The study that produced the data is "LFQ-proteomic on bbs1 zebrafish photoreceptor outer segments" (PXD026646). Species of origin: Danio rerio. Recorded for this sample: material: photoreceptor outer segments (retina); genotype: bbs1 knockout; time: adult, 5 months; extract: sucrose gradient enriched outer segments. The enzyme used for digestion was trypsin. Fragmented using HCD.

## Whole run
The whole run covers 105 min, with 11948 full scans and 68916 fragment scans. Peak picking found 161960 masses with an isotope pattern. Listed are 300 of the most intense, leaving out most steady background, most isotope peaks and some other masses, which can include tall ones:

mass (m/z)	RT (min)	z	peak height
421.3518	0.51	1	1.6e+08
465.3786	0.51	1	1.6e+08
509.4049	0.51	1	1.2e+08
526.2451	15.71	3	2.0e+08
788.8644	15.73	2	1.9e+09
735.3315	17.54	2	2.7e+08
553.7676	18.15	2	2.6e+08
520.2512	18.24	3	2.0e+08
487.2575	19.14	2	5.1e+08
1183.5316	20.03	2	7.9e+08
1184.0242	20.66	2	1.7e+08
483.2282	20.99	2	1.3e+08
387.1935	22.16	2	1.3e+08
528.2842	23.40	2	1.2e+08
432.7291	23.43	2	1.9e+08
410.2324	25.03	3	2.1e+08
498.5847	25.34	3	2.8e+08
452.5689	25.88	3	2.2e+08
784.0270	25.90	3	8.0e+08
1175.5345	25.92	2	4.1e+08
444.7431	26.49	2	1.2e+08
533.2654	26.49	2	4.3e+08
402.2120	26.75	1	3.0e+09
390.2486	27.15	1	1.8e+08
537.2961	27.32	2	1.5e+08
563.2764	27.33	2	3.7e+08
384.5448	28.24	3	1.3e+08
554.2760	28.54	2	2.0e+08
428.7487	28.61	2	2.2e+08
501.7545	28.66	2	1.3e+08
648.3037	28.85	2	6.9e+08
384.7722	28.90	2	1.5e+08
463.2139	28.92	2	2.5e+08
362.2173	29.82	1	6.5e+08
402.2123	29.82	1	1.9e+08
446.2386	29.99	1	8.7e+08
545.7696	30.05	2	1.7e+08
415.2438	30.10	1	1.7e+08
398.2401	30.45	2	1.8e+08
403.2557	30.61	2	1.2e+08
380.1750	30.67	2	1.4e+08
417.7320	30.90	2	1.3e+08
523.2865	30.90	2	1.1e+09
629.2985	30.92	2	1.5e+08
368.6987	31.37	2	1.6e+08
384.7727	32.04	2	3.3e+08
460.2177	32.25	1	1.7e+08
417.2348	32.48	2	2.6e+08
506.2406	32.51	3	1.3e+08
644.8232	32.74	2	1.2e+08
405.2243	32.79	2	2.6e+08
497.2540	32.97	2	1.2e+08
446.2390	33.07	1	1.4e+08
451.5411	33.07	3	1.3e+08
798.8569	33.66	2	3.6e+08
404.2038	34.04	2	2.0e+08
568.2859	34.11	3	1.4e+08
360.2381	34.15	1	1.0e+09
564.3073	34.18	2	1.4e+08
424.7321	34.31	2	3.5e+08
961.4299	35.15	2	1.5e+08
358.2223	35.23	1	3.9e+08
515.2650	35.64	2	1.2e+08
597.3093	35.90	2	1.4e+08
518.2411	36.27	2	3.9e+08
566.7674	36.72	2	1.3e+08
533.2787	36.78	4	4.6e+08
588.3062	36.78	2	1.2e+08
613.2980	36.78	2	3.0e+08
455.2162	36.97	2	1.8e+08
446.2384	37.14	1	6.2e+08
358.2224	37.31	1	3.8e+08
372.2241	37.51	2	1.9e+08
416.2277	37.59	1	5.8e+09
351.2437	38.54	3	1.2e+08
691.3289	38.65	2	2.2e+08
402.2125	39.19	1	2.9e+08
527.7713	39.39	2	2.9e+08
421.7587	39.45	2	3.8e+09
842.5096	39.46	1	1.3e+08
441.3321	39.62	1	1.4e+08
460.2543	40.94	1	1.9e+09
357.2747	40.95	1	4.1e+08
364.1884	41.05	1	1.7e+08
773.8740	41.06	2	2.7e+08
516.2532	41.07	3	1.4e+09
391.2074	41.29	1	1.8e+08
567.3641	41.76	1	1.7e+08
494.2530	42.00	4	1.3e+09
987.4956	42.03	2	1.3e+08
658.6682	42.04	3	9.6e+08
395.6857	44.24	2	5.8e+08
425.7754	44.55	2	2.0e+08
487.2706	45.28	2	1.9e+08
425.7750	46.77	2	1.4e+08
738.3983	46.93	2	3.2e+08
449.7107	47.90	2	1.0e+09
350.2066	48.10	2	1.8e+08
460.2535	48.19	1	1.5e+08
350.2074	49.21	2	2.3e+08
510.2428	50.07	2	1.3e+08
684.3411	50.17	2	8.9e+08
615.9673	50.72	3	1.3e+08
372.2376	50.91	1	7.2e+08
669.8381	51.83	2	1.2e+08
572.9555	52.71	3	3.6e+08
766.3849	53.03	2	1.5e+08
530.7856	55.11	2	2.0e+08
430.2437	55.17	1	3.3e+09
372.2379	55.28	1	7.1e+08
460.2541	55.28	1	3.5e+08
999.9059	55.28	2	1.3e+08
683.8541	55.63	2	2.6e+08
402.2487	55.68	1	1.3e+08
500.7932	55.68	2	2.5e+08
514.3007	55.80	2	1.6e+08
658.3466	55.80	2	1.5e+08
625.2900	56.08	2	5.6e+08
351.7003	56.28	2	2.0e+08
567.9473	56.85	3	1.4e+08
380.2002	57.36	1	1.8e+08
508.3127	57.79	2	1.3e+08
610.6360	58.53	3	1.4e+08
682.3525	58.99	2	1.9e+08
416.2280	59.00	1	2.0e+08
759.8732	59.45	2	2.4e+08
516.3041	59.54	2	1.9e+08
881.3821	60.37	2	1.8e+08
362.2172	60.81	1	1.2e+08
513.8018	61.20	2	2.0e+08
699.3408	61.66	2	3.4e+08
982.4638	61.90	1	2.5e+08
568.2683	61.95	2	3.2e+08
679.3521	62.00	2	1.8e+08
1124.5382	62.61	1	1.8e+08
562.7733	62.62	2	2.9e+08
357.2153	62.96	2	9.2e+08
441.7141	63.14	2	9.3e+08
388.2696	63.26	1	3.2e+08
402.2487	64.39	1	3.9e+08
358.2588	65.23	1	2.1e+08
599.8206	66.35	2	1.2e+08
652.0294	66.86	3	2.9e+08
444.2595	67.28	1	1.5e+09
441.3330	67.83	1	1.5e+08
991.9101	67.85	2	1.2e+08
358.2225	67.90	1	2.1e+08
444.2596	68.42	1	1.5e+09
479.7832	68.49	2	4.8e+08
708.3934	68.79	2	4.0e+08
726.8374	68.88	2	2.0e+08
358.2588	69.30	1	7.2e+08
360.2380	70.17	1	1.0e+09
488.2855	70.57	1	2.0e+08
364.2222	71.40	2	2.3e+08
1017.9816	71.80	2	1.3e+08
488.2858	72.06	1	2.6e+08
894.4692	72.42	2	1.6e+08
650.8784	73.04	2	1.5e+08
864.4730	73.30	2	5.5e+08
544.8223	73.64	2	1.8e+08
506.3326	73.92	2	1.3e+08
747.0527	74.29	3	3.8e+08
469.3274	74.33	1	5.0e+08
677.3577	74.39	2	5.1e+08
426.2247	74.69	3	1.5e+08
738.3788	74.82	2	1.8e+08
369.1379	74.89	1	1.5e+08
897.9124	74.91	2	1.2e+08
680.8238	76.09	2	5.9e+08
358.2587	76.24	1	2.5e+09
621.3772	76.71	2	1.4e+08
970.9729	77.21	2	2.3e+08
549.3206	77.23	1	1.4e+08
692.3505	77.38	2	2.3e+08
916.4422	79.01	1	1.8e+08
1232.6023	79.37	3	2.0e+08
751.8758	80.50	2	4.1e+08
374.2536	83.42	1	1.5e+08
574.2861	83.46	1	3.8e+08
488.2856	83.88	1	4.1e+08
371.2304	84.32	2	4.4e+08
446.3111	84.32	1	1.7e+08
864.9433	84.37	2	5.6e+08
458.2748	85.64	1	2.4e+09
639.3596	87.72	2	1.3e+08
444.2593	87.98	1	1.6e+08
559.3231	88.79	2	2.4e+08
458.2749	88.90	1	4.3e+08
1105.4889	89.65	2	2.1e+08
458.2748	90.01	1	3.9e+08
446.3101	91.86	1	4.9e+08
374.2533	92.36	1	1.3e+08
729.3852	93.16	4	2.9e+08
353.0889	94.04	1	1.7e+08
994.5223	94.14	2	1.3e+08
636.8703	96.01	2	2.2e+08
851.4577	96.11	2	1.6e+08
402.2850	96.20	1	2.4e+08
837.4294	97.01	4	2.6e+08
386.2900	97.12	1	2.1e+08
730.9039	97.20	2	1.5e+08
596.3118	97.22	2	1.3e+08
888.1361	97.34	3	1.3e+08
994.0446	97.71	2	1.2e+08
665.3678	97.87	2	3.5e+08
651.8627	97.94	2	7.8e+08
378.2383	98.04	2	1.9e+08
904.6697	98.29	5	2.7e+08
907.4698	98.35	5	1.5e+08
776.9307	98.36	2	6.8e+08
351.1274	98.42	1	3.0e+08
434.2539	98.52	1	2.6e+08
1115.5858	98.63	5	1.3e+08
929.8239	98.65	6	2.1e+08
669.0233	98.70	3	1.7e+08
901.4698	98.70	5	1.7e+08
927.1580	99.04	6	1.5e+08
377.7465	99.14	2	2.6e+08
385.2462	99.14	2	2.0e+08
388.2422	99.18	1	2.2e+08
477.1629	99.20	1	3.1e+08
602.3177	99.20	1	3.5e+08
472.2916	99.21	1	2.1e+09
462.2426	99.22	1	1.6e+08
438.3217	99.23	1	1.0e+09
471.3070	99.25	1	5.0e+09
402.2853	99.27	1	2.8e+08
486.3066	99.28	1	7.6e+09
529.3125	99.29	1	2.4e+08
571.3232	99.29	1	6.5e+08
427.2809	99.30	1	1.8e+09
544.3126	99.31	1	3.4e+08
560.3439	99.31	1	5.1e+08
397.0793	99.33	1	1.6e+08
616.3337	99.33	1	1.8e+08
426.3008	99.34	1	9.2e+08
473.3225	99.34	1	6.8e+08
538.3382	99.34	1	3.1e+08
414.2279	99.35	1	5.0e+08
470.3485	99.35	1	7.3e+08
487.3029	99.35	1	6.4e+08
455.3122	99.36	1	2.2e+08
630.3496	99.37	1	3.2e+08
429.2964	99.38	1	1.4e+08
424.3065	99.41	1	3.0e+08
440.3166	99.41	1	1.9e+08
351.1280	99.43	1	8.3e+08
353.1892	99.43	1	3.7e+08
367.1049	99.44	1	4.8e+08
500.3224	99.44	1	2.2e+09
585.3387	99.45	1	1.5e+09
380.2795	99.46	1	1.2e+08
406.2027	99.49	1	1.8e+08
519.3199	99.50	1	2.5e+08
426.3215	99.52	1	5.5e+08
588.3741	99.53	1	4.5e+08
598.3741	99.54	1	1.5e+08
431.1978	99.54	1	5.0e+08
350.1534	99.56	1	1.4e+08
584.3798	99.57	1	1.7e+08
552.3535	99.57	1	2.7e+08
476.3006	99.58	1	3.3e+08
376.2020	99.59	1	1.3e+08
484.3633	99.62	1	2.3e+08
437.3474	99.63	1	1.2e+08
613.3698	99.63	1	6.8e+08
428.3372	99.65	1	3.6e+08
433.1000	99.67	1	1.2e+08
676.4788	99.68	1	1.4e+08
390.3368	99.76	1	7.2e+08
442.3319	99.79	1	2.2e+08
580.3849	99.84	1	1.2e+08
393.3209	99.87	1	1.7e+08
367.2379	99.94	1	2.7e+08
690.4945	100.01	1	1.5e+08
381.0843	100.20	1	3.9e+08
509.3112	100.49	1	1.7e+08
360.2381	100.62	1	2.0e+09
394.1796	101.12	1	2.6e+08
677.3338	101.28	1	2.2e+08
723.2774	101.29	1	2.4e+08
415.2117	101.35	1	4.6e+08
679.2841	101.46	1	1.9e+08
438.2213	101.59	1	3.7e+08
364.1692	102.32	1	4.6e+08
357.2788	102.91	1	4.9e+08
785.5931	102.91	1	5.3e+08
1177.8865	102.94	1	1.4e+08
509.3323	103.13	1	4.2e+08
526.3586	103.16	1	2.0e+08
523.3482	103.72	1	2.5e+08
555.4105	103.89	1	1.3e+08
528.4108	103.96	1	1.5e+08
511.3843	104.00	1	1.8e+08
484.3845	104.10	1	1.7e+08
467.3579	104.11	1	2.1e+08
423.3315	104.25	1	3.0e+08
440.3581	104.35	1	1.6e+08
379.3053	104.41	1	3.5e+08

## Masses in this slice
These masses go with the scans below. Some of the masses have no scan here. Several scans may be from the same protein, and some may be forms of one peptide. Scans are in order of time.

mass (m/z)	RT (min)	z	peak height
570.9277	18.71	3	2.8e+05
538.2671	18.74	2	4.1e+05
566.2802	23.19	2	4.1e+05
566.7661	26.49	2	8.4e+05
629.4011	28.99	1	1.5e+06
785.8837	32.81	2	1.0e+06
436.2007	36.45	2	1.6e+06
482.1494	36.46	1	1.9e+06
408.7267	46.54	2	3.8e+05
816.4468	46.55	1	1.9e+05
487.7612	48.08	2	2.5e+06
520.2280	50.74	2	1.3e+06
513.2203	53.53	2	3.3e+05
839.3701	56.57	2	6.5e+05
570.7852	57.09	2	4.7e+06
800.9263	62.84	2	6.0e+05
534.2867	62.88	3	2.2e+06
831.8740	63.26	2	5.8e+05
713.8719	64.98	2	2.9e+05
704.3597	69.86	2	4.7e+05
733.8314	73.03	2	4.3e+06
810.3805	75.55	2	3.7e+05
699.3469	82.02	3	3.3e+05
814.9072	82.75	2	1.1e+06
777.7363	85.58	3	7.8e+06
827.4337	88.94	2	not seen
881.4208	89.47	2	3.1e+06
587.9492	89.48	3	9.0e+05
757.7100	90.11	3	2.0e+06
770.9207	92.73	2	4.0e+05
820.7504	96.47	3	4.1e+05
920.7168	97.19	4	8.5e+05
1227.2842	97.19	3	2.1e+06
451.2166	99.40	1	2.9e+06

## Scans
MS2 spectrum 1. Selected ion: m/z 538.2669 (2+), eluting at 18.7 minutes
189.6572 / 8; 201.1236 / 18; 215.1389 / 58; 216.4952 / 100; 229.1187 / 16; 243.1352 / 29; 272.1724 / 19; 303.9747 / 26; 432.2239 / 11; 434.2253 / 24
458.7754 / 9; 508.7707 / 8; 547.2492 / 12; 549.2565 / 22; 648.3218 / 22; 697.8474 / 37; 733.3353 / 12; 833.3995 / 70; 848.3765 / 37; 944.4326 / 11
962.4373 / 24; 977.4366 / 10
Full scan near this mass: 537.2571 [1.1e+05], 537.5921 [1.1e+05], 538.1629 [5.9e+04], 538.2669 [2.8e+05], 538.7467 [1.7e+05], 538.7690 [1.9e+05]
Top hit: LEGQVDGTEK
ID confidence: 99%
From: Si:dkey-74k8.3 (si:dkey-74k8.3, A0A0R4IJB1)
Annotated peaks:
215.1389	a2
243.1352	b2
434.2253	y4
549.2565	y5
648.3218	y6
833.3995	y8
944.4326	y9-18
962.4373	y9

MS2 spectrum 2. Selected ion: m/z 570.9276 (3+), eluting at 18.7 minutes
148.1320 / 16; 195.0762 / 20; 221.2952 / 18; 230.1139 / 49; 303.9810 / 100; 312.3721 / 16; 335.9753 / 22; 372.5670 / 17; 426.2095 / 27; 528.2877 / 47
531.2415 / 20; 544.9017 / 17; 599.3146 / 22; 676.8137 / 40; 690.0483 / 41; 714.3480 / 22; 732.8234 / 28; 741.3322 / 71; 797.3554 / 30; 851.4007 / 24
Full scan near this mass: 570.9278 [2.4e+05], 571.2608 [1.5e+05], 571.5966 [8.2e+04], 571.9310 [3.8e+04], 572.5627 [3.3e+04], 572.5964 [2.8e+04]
Top hit: TQEGVESEHDAPQAGR
ID confidence: 90%
From: Presenilin-2 (psen2, Q90ZE4)
Annotated peaks:
230.1139	b2
426.2095	y8^2
528.2877	y5
599.3146	y6
676.8137	y13^2
714.3480	y7
732.8234	y14-17^2
741.3322	y14^2
851.4007	y8

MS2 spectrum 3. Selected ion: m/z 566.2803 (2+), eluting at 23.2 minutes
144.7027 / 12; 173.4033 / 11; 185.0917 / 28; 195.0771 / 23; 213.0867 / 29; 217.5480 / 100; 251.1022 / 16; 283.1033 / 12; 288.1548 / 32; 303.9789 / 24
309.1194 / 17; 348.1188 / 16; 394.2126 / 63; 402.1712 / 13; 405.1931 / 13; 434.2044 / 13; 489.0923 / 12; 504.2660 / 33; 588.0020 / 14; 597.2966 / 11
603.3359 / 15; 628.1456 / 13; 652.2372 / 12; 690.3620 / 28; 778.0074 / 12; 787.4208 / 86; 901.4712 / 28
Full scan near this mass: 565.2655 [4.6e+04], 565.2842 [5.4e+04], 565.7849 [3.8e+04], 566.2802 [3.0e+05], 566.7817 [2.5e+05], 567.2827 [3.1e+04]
Top hit: ETNPSVVEEK
ID confidence: 99%
From: Regulator of G-protein signaling 17 isoform X1 (rgs17, A0A8M2B3Q7)
Annotated peaks:
185.0917	PS internal
213.0867	b2-18
394.2126	y7^2
405.1931	y3
504.2660	y4
603.3359	y5
690.3620	y6
787.4208	y7
901.4712	y8

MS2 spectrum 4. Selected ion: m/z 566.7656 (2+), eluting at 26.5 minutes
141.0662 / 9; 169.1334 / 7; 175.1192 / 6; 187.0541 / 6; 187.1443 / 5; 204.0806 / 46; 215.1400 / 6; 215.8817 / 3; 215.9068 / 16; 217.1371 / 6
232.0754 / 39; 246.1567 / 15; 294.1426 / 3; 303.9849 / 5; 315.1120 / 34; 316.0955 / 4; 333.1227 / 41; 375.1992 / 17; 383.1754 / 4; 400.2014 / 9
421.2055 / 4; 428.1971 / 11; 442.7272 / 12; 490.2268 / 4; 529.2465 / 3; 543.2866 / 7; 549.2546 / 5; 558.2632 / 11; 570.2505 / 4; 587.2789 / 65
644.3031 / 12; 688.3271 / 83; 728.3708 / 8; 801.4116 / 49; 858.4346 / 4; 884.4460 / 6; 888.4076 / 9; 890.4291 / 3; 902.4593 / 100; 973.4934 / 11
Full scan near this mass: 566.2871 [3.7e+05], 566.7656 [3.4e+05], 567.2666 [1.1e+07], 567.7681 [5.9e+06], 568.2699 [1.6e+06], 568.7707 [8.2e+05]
Top hit: LMC(cam)GGAPAAER
ID confidence: 90%
From: aldehyde dehydrogenase (NAD(+)) (aldh2.1, Q7SXU3)
Annotated peaks:
175.1192	y1
217.1371	a2
375.1992	y3
543.2866	y5
728.3708	y8
888.4076	y9
Likely co-fragmented peptide: C(cam)ATITPDEAR (2+), giving b2 232.0754, y2 246.1567, b3 333.1227, y4 490.2268, y5 587.2789, y6 688.3271, y7 801.4116, y8 902.4593, y9 973.4934

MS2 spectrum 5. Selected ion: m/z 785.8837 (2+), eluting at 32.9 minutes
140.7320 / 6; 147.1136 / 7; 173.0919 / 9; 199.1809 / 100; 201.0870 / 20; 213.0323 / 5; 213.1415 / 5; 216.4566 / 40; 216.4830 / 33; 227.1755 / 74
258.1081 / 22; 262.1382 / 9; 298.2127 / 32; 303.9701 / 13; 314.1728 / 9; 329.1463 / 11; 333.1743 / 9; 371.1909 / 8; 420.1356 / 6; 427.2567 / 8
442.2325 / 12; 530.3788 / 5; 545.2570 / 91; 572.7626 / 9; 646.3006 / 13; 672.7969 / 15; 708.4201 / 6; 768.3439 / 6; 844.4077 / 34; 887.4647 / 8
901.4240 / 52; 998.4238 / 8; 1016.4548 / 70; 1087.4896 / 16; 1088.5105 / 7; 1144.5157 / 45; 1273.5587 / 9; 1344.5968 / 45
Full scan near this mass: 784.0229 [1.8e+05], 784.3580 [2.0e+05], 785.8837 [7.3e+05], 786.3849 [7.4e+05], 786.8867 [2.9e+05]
Top hit: IIAEGAN(deam)GPTTPDADK
ID confidence: 99%
From: glutamate dehydrogenase [NAD(P)(+)] (glud1b, Q6P3L9)
Annotated peaks:
147.1136	y1
173.0919	AE-28 internal
199.1809	a2
201.0870	AE internal
227.1755	b2
258.1081	AEG internal
262.1382	y2
298.2127	b3
314.1728	IAE internal
329.1463	AEGA internal
333.1743	y3
371.1909	IAEG internal
427.2567	b4
545.2570	y5
572.7626	y12^2
646.3006	y6
672.7969	y14^2
844.4077	y8
901.4240	y9
1016.4548	y10
1087.4896	y11
1144.5157	y12
1273.5587	y13
1344.5968	y14

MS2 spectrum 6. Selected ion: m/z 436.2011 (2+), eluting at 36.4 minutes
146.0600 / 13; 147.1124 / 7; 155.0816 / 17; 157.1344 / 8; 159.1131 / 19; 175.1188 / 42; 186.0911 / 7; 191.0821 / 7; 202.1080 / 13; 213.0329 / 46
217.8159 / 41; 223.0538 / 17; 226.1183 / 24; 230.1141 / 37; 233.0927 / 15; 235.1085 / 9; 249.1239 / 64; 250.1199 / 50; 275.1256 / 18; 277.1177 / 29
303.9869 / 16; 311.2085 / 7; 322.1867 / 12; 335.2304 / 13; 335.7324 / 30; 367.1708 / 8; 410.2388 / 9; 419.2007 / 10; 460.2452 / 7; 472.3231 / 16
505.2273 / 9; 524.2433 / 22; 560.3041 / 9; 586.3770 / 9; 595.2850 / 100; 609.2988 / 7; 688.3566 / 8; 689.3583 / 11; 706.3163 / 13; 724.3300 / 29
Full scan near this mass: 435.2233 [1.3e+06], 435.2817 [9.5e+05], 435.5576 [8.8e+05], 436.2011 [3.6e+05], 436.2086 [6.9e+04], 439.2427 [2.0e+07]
Top hit: FEASFDR
ID confidence: 90%
From: Guanine nucleotide-binding protein subunit gamma (si:dkey-204f11.64, X1WBG0)
Annotated peaks:
175.1188	y1
249.1239	a2
277.1177	b2
419.2007	y3-18
524.2433	y4
595.2850	y5
706.3163	y6-18
724.3300	y6

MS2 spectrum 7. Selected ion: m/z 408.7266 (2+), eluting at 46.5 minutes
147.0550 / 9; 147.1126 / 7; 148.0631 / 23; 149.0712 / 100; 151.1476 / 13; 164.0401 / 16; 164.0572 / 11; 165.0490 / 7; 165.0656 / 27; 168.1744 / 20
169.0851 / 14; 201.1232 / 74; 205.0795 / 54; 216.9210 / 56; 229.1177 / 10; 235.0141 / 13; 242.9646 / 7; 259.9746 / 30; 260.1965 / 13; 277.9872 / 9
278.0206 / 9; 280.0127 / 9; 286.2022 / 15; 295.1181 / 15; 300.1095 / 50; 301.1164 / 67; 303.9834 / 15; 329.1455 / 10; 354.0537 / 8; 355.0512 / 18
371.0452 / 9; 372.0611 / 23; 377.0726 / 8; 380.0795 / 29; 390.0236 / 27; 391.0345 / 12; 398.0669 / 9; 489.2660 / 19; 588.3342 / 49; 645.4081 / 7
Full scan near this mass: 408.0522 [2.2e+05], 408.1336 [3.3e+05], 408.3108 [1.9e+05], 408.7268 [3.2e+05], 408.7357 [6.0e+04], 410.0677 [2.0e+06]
Top hit: DLVNDLK
ID confidence: 90%
From: Annexin (anxa5b, Q803A1)
Annotated peaks:
147.1126	y1
201.1232	a2
229.1177	b2
260.1965	y2
489.2660	y4
588.3342	y5

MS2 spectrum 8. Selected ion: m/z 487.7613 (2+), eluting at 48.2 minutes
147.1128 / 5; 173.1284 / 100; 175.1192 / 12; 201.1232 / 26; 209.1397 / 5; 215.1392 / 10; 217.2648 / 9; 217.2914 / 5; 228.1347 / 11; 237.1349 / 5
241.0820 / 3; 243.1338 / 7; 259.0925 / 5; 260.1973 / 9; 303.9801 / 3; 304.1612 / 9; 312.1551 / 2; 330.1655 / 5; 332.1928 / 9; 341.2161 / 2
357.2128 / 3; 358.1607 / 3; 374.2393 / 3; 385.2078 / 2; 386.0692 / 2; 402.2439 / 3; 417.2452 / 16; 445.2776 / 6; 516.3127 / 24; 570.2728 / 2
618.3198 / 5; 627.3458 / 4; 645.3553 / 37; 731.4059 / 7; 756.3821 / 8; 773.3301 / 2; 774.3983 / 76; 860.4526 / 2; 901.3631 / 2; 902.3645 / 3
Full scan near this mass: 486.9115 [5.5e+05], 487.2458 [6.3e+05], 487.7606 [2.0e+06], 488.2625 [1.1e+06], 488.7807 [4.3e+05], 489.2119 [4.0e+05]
Top hit: SLEEVIER
ID confidence: 99%
From: aldehyde dehydrogenase (NAD(+)) (aldh2.1, Q7SXU3)
Annotated peaks:
173.1284	a2
175.1192	y1
201.1232	b2
215.1392	LE-28 internal
241.0820	EE-18 internal
243.1338	LE internal
259.0925	EE internal
304.1612	y2
312.1551	b3-18
330.1655	b3
358.1607	EEV internal
417.2452	y3
516.3127	y4
627.3458	y5-18
645.3553	y5
756.3821	y6-18
774.3983	y6

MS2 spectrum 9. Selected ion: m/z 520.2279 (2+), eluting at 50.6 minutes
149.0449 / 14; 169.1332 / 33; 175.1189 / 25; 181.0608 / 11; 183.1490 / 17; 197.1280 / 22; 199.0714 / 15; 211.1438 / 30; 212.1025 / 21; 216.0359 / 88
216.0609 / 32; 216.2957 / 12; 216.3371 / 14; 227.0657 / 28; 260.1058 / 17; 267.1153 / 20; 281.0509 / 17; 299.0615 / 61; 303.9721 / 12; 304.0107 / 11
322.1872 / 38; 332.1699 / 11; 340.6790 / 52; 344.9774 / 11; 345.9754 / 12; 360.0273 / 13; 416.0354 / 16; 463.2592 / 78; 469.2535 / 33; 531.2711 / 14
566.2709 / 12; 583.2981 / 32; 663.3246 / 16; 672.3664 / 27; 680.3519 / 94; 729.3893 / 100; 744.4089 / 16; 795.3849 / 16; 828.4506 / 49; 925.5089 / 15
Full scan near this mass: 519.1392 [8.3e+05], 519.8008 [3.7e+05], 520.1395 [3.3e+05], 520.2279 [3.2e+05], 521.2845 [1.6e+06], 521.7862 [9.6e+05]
Top hit: EDDPNFFR
ID confidence: 99%
From: glutamate dehydrogenase [NAD(P)(+)] (glud1b, Q6P3L9)
Annotated peaks:
175.1189	y1
227.0657	b2-18
322.1872	y2
332.1699	y5-17^2
340.6790	y5^2
469.2535	y3
566.2709	y4-17
583.2981	y4
663.3246	y5-17
680.3519	y5
795.3849	y6

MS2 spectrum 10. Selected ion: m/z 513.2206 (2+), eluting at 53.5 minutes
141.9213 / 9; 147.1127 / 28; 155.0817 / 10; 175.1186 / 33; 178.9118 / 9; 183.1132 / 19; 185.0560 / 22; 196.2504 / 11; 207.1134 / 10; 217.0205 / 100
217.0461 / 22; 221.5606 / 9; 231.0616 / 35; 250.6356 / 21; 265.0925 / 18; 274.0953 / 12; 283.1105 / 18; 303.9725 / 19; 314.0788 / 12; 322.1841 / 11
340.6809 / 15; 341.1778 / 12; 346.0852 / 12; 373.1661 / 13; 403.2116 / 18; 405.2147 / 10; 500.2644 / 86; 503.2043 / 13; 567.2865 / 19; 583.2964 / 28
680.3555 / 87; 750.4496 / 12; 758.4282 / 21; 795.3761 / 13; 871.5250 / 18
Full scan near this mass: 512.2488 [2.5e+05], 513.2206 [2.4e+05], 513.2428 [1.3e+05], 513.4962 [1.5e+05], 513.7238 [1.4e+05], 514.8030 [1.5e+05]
Top hit: DDDPNFFR
ID confidence: 99%
From: a variant or close relative of glutamate dehydrogenase [NAD(P)(+)] (glud1b, Q6P3L9)
Annotated peaks:
175.1186	y1
231.0616	b2
322.1841	y2
340.6809	y5^2
346.0852	b3
583.2964	y4
680.3555	y5
795.3761	y6

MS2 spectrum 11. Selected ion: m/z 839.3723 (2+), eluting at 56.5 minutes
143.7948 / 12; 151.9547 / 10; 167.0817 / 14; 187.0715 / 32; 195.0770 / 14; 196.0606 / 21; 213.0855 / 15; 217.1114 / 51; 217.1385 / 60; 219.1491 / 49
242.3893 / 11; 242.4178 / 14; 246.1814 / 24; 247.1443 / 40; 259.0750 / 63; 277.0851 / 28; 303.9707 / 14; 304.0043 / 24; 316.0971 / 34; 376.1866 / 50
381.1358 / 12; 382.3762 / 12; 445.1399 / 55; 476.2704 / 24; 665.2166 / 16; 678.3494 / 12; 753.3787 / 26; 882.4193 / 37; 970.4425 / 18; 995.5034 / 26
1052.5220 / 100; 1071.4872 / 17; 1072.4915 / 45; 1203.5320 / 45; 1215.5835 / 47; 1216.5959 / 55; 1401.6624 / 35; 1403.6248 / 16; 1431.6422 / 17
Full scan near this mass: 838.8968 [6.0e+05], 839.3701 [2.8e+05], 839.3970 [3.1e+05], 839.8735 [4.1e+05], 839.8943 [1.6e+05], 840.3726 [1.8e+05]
Top hit: EM(ox)GEYGLENYTEVK
ID confidence: 99%
From: a variant or close relative of aldehyde dehydrogenase (NAD(+)) (aldh2.1, Q7SXU3)
Annotated peaks:
187.0715	GE internal
213.0855	b2-64
246.1814	y2
259.0750	b2-18
277.0851	b2
316.0971	b3-18
445.1399	b4-18
476.2704	y4
665.2166	b6-18
753.3787	y6
882.4193	y7
995.5034	y8
1052.5220	y9
1215.5835	y10
1216.5959	y10 isotope
1401.6624	y12

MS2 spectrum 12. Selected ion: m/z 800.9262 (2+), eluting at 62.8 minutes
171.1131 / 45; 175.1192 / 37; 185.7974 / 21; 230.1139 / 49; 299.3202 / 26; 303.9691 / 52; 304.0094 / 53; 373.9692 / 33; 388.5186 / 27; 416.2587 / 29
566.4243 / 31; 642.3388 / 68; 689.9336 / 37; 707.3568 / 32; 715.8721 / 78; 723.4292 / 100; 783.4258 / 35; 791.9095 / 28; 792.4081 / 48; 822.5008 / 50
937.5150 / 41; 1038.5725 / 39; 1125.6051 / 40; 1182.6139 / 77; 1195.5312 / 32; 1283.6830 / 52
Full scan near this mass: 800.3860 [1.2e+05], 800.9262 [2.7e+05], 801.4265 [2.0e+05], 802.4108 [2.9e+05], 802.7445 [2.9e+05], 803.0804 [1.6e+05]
Top hit: VAFTGSTDVGHLIQR
ID confidence: 99%
From: a variant or close relative of aldehyde dehydrogenase (NAD(+)) (aldh2.1, Q7SXU3)
Annotated peaks:
171.1131	b2
175.1192	y1
416.2587	y3
642.3388	y12^2
707.3568	y13-17^2
715.8721	y13^2
723.4292	y6
791.9095	parent-18^2
792.4081	parent-17^2
822.5008	y7
937.5150	y8
1038.5725	y9
1125.6051	y10
1182.6139	y11
1283.6830	y12

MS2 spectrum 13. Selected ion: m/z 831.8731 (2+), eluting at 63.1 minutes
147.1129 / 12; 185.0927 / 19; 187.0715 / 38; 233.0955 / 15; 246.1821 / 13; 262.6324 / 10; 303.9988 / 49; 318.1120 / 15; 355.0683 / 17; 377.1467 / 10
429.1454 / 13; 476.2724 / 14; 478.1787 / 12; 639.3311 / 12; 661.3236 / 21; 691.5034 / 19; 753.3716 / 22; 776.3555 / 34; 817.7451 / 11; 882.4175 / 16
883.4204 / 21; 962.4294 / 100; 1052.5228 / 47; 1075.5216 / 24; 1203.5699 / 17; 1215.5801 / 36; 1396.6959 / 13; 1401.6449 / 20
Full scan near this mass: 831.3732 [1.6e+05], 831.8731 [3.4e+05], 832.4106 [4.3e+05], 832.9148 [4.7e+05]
Top hit: EMGEYGLENYTEVK isolated at M+1
ID confidence: 99%
From: a variant or close relative of aldehyde dehydrogenase (NAD(+)) (aldh2.1, Q7SXU3)
Annotated peaks:
147.1129	y1
233.0955	a2
246.1821	y2
318.1120	b3
429.1454	b4-18
476.2724	y4
639.3311	y5
753.3716	y6
882.4175	y7
883.4204	y7 isotope
1052.5228	y9
1215.5801	y10
1401.6449	y12

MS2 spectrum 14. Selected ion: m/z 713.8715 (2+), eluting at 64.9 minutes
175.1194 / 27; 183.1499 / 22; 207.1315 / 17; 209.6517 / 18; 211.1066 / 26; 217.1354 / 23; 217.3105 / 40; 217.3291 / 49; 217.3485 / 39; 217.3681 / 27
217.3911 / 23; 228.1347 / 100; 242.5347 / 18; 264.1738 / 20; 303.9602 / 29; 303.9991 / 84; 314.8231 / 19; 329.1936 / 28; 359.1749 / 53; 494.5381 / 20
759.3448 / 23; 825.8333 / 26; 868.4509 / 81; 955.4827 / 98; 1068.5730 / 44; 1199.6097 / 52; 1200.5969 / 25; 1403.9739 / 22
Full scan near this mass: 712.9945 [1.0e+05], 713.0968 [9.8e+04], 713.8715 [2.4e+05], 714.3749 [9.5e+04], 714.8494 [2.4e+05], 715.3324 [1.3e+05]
Top hit: VQMISPEEALPGR
ID confidence: 99%
From: Mitochondrial peptide methionine sulfoxide reductase (msraa, Q5TZ05)
Annotated peaks:
175.1194	y1
211.1066	b2-17
228.1347	b2
329.1936	y3
359.1749	b3
868.4509	y8
955.4827	y9
1068.5730	y10
1199.6097	y11

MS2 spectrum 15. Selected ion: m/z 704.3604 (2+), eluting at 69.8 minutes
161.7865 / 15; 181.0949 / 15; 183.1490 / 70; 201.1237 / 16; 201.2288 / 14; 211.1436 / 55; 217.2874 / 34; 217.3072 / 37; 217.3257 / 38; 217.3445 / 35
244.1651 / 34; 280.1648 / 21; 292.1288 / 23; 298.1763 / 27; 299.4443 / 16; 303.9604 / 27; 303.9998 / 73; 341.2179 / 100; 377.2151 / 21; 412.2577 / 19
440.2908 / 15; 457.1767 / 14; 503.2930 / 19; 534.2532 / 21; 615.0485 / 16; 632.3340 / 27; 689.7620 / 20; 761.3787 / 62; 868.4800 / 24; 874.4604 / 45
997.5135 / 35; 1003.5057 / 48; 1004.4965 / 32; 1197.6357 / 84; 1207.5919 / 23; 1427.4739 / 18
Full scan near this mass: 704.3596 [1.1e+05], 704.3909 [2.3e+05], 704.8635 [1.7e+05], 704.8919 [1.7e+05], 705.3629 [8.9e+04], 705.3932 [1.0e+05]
Top hit: LSGFEIEESIQR
ID confidence: 99%
From: Annexin (anxa5b, Q803A1)
Annotated peaks:
201.1237	b2
292.1288	SGF internal
503.2930	y4
534.2532	b5
632.3340	y5
761.3787	y6
874.4604	y7
1003.5057	y8
1207.5919	y10

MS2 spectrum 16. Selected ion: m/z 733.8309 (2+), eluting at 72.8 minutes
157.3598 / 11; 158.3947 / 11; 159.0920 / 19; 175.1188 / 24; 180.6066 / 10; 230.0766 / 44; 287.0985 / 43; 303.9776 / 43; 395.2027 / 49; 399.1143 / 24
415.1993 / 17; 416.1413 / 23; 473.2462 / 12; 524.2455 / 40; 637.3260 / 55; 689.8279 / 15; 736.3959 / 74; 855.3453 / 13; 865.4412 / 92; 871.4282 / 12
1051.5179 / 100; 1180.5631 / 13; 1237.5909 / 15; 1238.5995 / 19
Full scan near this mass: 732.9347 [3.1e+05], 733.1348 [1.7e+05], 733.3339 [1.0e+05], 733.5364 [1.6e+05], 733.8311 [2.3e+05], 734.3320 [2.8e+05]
Top hit: DNGEWEVIEGYR
ID confidence: 99%
From: glutamate dehydrogenase [NAD(P)(+)] (glud1b, Q6P3L9)
Annotated peaks:
159.0920	imm(W)
175.1188	y1
230.0766	b2
287.0985	b3
395.2027	y3
399.1143	b4-17
415.1993	WEV internal
416.1413	b4
524.2455	y4
637.3260	y5
736.3959	y6
865.4412	y7
1051.5179	y8
1180.5631	y9
1237.5909	y10
1238.5995	y10 isotope

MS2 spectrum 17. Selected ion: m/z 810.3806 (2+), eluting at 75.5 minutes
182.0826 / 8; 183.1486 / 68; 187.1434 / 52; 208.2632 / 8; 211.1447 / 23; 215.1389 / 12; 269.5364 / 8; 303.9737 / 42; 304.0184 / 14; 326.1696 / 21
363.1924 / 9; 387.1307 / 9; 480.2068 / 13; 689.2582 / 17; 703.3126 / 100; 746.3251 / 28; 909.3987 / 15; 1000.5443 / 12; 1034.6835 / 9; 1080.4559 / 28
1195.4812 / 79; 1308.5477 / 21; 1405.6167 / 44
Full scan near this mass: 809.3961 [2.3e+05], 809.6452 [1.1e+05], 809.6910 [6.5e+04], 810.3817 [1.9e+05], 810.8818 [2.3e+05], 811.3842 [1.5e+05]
Top hit: TIPIDGNYFC(cam)YTR
ID confidence: 99%
From: aldehyde dehydrogenase (NAD(+)) (aldh2.1, Q7SXU3)
Annotated peaks:
183.1486	IP-28 internal
187.1434	a2
211.1447	IP internal
215.1389	b2
326.1696	PID internal
703.3126	y11^2
746.3251	y5
909.3987	y6
1080.4559	y8
1195.4812	y9
1405.6167	y11

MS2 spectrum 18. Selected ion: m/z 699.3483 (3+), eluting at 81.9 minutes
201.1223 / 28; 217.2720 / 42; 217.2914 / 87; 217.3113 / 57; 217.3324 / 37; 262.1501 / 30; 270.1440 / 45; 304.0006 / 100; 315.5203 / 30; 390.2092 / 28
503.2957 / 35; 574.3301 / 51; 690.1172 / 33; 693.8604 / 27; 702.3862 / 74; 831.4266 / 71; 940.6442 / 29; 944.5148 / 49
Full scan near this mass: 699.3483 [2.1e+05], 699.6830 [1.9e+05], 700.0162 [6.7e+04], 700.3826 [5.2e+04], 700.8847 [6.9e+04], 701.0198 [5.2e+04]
Top hit: SSIYTNTQEQLEQALQSR
ID confidence: 90%
From: Mitochondrial peptide methionine sulfoxide reductase (msraa, Q5TZ05)
Annotated peaks:
201.1223	SI internal
262.1501	y2
270.1440	b3-18
390.2092	y3
503.2957	y4
574.3301	y5
702.3862	y6
831.4266	y7
944.5148	y8

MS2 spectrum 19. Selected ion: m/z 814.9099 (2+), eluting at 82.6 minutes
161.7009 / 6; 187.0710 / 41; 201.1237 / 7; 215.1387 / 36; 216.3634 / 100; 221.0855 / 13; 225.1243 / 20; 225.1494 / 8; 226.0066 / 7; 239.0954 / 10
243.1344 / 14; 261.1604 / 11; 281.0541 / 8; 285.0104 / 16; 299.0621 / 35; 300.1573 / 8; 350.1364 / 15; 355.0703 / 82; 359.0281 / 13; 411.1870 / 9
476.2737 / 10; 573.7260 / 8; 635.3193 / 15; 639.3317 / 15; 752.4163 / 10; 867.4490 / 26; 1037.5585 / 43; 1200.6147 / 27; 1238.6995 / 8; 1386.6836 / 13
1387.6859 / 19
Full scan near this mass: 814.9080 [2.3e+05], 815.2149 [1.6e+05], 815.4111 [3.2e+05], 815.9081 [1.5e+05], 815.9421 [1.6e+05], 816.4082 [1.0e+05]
Top hit: ELGEYGLDIYTEVK
ID confidence: 99%
From: aldehyde dehydrogenase (NAD(+)) (aldh2.1, Q7SXU3)
Annotated peaks:
215.1387	a2
225.1243	b2-18
243.1344	b2
300.1573	b3
350.1364	GEY internal
411.1870	b4-18
476.2737	y4
639.3317	y5
752.4163	y6
867.4490	y7
1037.5585	y9
1200.6147	y10
1386.6836	y12
1387.6859	y12 isotope

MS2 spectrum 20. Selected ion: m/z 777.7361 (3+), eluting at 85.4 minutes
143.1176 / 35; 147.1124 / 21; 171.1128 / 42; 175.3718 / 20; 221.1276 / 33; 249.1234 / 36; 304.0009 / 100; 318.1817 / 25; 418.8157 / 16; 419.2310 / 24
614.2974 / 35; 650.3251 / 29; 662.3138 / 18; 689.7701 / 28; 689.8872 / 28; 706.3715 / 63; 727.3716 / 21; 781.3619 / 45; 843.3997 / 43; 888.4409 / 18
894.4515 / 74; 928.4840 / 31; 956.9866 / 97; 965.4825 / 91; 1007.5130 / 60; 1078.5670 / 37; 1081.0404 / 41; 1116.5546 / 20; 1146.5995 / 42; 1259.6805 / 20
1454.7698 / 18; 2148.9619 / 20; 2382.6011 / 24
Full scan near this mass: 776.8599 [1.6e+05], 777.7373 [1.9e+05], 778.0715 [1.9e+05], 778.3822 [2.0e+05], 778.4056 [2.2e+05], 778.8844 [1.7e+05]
Top hit: VAFTGSTDVGHLIQQASSASNLK
ID confidence: 90%
From: aldehyde dehydrogenase (NAD(+)) (aldh2.1, Q7SXU3)
Annotated peaks:
143.1176	a2
147.1124	y1
171.1128	b2
221.1276	FT-28 internal
249.1234	FT internal
318.1817	b3
419.2310	b4
689.8872	y13-18^2
706.3715	y7
888.4409	y9-17
928.4840	y18^2
956.9866	y19^2
1007.5130	y20^2
1081.0404	y21^2
1116.5546	y22^2
1146.5995	y11
1259.6805	y12
Likely co-fragmented peptide: GSFGELALMYNTPR (2+), giving y5 650.3251, b7 662.3138, y6 781.3619, y7 894.4515, y8 965.4825, y9 1078.5670

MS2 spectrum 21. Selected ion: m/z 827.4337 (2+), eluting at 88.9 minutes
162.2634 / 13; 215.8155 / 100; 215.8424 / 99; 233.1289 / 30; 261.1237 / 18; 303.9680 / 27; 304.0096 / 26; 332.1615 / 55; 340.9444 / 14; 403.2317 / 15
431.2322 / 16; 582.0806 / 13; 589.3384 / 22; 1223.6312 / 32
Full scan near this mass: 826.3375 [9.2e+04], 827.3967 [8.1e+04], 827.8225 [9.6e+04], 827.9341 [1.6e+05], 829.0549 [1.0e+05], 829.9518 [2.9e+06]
Top hit: PYAVSFSVDVPM(ox)VVK
ID confidence: 85%
From: a variant or close relative of aldehyde dehydrogenase (NAD(+)) (aldh2.1, Q7SXU3)
Annotated peaks:
233.1289	a2
261.1237	b2
332.1615	b3
403.2317	a4
431.2322	b4
589.3384	y5
1223.6312	y11

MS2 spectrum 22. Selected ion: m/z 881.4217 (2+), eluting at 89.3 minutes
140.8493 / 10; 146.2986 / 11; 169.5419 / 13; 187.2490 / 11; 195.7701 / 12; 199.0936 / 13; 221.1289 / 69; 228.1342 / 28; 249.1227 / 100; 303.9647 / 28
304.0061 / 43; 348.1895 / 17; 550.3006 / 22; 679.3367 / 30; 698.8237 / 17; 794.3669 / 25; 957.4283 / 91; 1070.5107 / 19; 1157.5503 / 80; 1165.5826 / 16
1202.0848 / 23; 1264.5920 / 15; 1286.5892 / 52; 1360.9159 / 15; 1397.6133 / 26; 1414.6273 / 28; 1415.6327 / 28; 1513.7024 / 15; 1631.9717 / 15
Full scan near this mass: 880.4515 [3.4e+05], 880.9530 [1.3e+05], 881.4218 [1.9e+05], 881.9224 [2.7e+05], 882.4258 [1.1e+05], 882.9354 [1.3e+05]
Top hit: TFVQESIYDEFVER
ID confidence: 99%
From: aldehyde dehydrogenase (NAD(+)) (aldh2.1, Q7SXU3)
Annotated peaks:
221.1289	a2
228.1342	VQ internal
249.1227	b2
348.1895	b3
550.3006	y4
679.3367	y5
698.8237	y11-18^2
794.3669	y6
957.4283	y7
1070.5107	y8
1157.5503	y9
1286.5892	y10
1397.6133	y11-17
1414.6273	y11
1415.6327	y11 isotope
1513.7024	y12

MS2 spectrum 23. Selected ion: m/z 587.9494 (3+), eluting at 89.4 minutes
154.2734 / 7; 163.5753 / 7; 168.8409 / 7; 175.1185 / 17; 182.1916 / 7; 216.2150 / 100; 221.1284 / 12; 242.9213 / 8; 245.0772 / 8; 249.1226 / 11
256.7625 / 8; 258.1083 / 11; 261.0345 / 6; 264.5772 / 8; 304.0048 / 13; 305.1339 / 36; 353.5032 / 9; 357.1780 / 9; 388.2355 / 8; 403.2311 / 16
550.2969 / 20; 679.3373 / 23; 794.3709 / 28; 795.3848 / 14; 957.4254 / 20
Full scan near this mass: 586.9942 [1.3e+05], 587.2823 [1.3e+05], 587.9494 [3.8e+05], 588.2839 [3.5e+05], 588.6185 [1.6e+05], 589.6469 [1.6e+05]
The same neutral mass as scan 22, at another charge and at about the same time. Recurring here: that scan's b2, y4, y5, y6 and y7.
Top hit: TFVQESIYDEFVER
ID confidence: 99%
From: aldehyde dehydrogenase (NAD(+)) (aldh2.1, Q7SXU3)
Annotated peaks:
175.1185	y1
221.1284	a2
249.1226	b2
357.1780	VQE internal
403.2311	y3
550.2969	y4
679.3373	y5
794.3709	y6
957.4254	y7

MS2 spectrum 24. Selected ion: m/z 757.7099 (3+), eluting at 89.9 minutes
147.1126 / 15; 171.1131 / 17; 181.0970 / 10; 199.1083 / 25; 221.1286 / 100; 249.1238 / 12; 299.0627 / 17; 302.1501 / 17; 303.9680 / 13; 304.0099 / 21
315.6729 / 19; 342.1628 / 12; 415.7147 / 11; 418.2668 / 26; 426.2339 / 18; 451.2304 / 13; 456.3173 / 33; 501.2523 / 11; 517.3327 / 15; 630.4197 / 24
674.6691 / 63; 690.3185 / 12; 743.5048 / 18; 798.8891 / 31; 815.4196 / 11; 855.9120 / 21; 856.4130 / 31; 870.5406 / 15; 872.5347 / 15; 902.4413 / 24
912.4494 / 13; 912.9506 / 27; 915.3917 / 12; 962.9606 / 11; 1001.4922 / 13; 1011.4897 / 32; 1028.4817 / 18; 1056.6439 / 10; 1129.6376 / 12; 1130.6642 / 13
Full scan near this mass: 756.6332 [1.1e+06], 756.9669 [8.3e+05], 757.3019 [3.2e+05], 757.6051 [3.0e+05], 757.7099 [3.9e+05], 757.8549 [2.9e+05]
Top hit: TFPTINPATAEVIC(cam)HVAEGDK isolated at M+1
ID confidence: 45%
Could also be: TFPTINPATGEIIC(cam)HVAEGDK isolated at M+1, probability 45%
From: aldehyde dehydrogenase (NAD(+)) (aldh2.1, Q7SXU3), if the peptide is right
Annotated peaks (first sequence):
147.1126	y1
221.1286	a2
249.1238	b2
426.2339	PTIN internal
674.6691	y19^3
798.8891	y15^2
855.9120	y16^2
856.4130	y16^2 isotope
912.4494	y17^2
912.9506	y17^2 isotope
915.3917	y8
962.9606	y18^2
1011.4897	y19^2
1028.4817	y9

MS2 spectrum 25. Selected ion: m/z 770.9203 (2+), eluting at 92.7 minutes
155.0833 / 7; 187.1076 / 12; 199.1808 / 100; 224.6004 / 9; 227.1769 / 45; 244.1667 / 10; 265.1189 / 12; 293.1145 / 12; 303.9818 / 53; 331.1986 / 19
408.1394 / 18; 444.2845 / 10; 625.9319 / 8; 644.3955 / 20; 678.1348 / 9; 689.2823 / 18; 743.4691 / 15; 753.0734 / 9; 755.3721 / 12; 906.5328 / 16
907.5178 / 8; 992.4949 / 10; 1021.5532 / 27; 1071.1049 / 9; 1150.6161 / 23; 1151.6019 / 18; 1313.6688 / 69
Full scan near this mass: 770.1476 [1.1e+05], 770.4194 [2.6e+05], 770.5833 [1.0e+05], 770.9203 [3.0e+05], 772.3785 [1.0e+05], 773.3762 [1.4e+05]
Top hit: IIYEDYVSILSPK isolated at M+1
ID confidence: 99%
From: Regulator of G-protein signaling 17 isoform X1 (rgs17, A0A8M2B3Q7)
Annotated peaks:
187.1076	VS internal
199.1808	a2
227.1769	b2
244.1667	y2
265.1189	YE-28 internal
293.1145	YE internal
331.1986	y3
408.1394	YED internal
444.2845	y4
644.3955	y6
743.4691	y7
906.5328	y8
1021.5532	y9
1150.6161	y10
1313.6688	y11

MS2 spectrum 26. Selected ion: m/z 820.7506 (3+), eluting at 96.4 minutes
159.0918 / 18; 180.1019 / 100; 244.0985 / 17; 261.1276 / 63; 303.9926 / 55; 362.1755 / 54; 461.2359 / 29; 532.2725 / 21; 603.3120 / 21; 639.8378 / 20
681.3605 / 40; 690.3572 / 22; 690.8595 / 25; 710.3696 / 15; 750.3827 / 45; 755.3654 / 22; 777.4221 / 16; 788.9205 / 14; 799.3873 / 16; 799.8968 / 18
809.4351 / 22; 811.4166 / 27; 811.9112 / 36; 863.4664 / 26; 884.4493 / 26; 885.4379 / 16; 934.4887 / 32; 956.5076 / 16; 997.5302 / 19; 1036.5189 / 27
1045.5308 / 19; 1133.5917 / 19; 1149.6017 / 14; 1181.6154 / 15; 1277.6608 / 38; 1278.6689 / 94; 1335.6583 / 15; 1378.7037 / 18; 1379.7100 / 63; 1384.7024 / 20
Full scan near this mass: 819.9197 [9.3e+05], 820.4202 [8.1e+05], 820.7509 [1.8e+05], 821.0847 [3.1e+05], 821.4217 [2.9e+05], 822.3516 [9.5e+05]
Top hit: QQGIQESLIQSDAQALFAAGEQK
ID confidence: 90%
From: Annexin (anxa5b, Q803A1)
Annotated peaks:
461.2359	y4
532.2725	y5
603.3120	y6
750.3827	y7
863.4664	y8
884.4493	b8
934.4887	y9
997.5302	b9
1045.5308	y10-17
1133.5917	y11
1335.6583	y13
Likely co-fragmented peptide: LM(ox)TPEEIVTYIADK (2+), giving b2 261.1276, b3 362.1755, y6 710.3696, y11 1277.6608, y12 1378.7037

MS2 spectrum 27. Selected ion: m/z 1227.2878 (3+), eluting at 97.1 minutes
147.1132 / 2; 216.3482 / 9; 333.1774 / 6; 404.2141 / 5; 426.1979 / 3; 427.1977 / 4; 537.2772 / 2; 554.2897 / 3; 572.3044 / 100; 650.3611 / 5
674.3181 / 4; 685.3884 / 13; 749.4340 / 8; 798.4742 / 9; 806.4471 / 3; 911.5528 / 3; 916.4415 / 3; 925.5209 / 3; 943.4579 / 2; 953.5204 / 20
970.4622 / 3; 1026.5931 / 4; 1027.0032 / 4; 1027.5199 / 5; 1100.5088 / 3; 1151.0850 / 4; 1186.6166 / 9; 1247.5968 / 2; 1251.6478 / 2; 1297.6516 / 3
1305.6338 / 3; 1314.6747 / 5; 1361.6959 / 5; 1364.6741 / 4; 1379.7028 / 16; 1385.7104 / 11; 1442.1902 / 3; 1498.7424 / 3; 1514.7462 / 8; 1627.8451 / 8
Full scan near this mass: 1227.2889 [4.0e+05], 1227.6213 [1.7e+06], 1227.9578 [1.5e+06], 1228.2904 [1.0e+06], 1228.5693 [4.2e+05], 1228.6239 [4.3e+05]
Top hit: LQHGTIVGFPNSQPYEGNILEAQC(cam)DILIPAAGEK
ID confidence: 99%
From: glutamate dehydrogenase [NAD(P)(+)] (glud1b, Q6P3L9)
Annotated peaks:
147.1132	y1
333.1774	y3
404.2141	y4
426.1979	PAAGE internal
537.2772	b5
554.2897	y6-18
572.3044	y6
650.3611	b6
674.3181	PYEGNI internal
685.3884	y7
749.4340	b7
798.4742	y8
806.4471	b8
911.5528	y9
925.5209	a9
953.5204	b9
970.4622	b18^2
1026.5931	y10
1027.0032	b19^2
1151.0850	y21^2
1186.6166	y11
1251.6478	b12
1297.6516	y12-17
1314.6747	y12
1361.6959	b13-18
1379.7028	b13
1385.7104	y13
1514.7462	y14
1627.8451	y15

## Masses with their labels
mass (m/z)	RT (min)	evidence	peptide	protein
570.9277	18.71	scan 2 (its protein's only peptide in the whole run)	TQEGVESEHDAPQAGR	psen2 (rests on one peptide)
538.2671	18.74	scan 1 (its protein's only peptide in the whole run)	LEGQVDGTEK	si:dkey-74k8.3 (rests on one peptide)
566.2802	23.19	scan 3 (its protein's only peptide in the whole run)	ETNPSVVEEK	rgs17 (rests on one peptide)
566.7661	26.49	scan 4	LMC(cam)GGAPAAER	aldh2.1
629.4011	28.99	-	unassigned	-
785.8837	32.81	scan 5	IIAEGAN(deam)GPTTPDADK	glud1b
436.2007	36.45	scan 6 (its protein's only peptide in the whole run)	FEASFDR	si:dkey-204f11.64 (rests on one peptide)
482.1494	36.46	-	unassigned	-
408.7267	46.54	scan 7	DLVNDLK	anxa5b
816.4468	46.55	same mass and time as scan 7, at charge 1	DLVNDLK	anxa5b
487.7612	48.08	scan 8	SLEEVIER	aldh2.1
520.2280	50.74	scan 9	EDDPNFFR	glud1b
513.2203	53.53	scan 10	DDDPNFFR	a variant or close relative of glud1b
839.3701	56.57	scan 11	EM(ox)GEYGLENYTEVK	a variant or close relative of aldh2.1
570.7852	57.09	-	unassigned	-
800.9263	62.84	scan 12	VAFTGSTDVGHLIQR	a variant or close relative of aldh2.1
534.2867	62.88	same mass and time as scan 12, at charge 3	VAFTGSTDVGHLIQR	a variant or close relative of aldh2.1
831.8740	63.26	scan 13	EMGEYGLENYTEVK isolated at M+1	a variant or close relative of aldh2.1
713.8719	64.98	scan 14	VQMISPEEALPGR	msraa
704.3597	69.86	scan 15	LSGFEIEESIQR	anxa5b
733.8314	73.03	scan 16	DNGEWEVIEGYR	glud1b
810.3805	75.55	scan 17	TIPIDGNYFC(cam)YTR	aldh2.1
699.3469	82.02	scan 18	SSIYTNTQEQLEQALQSR	msraa
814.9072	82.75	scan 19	ELGEYGLDIYTEVK	aldh2.1
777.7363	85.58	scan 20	VAFTGSTDVGHLIQQASSASNLK	aldh2.1
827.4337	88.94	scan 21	PYAVSFSVDVPM(ox)VVK	a variant or close relative of aldh2.1
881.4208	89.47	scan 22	TFVQESIYDEFVER	aldh2.1
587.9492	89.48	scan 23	TFVQESIYDEFVER	aldh2.1
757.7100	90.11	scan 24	TFPTINPATAEVIC(cam)HVAEGDK isolated at M+1 (only a guess)	aldh2.1, if the peptide is right
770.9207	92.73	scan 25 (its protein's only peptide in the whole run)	IIYEDYVSILSPK isolated at M+1	rgs17 (rests on one peptide)
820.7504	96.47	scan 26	QQGIQESLIQSDAQALFAAGEQK	anxa5b
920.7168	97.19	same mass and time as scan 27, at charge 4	LQHGTIVGFPNSQPYEGNILEAQC(cam)DILIPAAGEK	glud1b
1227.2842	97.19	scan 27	LQHGTIVGFPNSQPYEGNILEAQC(cam)DILIPAAGEK	glud1b
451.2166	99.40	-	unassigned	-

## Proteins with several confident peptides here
- Scans 3 and 25: 2 peptides of Regulator of G-protein signaling 17 isoform X1 (rgs17, A0A8M2B3Q7). These scans cover residues 123-132 and 135-147 of its 209 residues.
- Scans 4, 8, 11, 12, 13, 17, 19, 20, 21, 22 and 23: 9 peptides of aldehyde dehydrogenase (NAD(+)) (aldh2.1, Q7SXU3) or of its close relatives. Scan 24 may belong here too.
- Scans 5, 9, 10, 16 and 27: 5 peptides of glutamate dehydrogenase [NAD(P)(+)] (glud1b, Q6P3L9) or of its close relatives.
- Scans 7, 15 and 26: 3 peptides of Annexin (anxa5b, Q803A1). These scans cover residues 62-68, 160-182 and 212-223 of its 317 residues.
- Scans 14 and 18: 2 peptides of Mitochondrial peptide methionine sulfoxide reductase (msraa, Q5TZ05). These scans cover residues 26-38 and 157-174 of its 235 residues.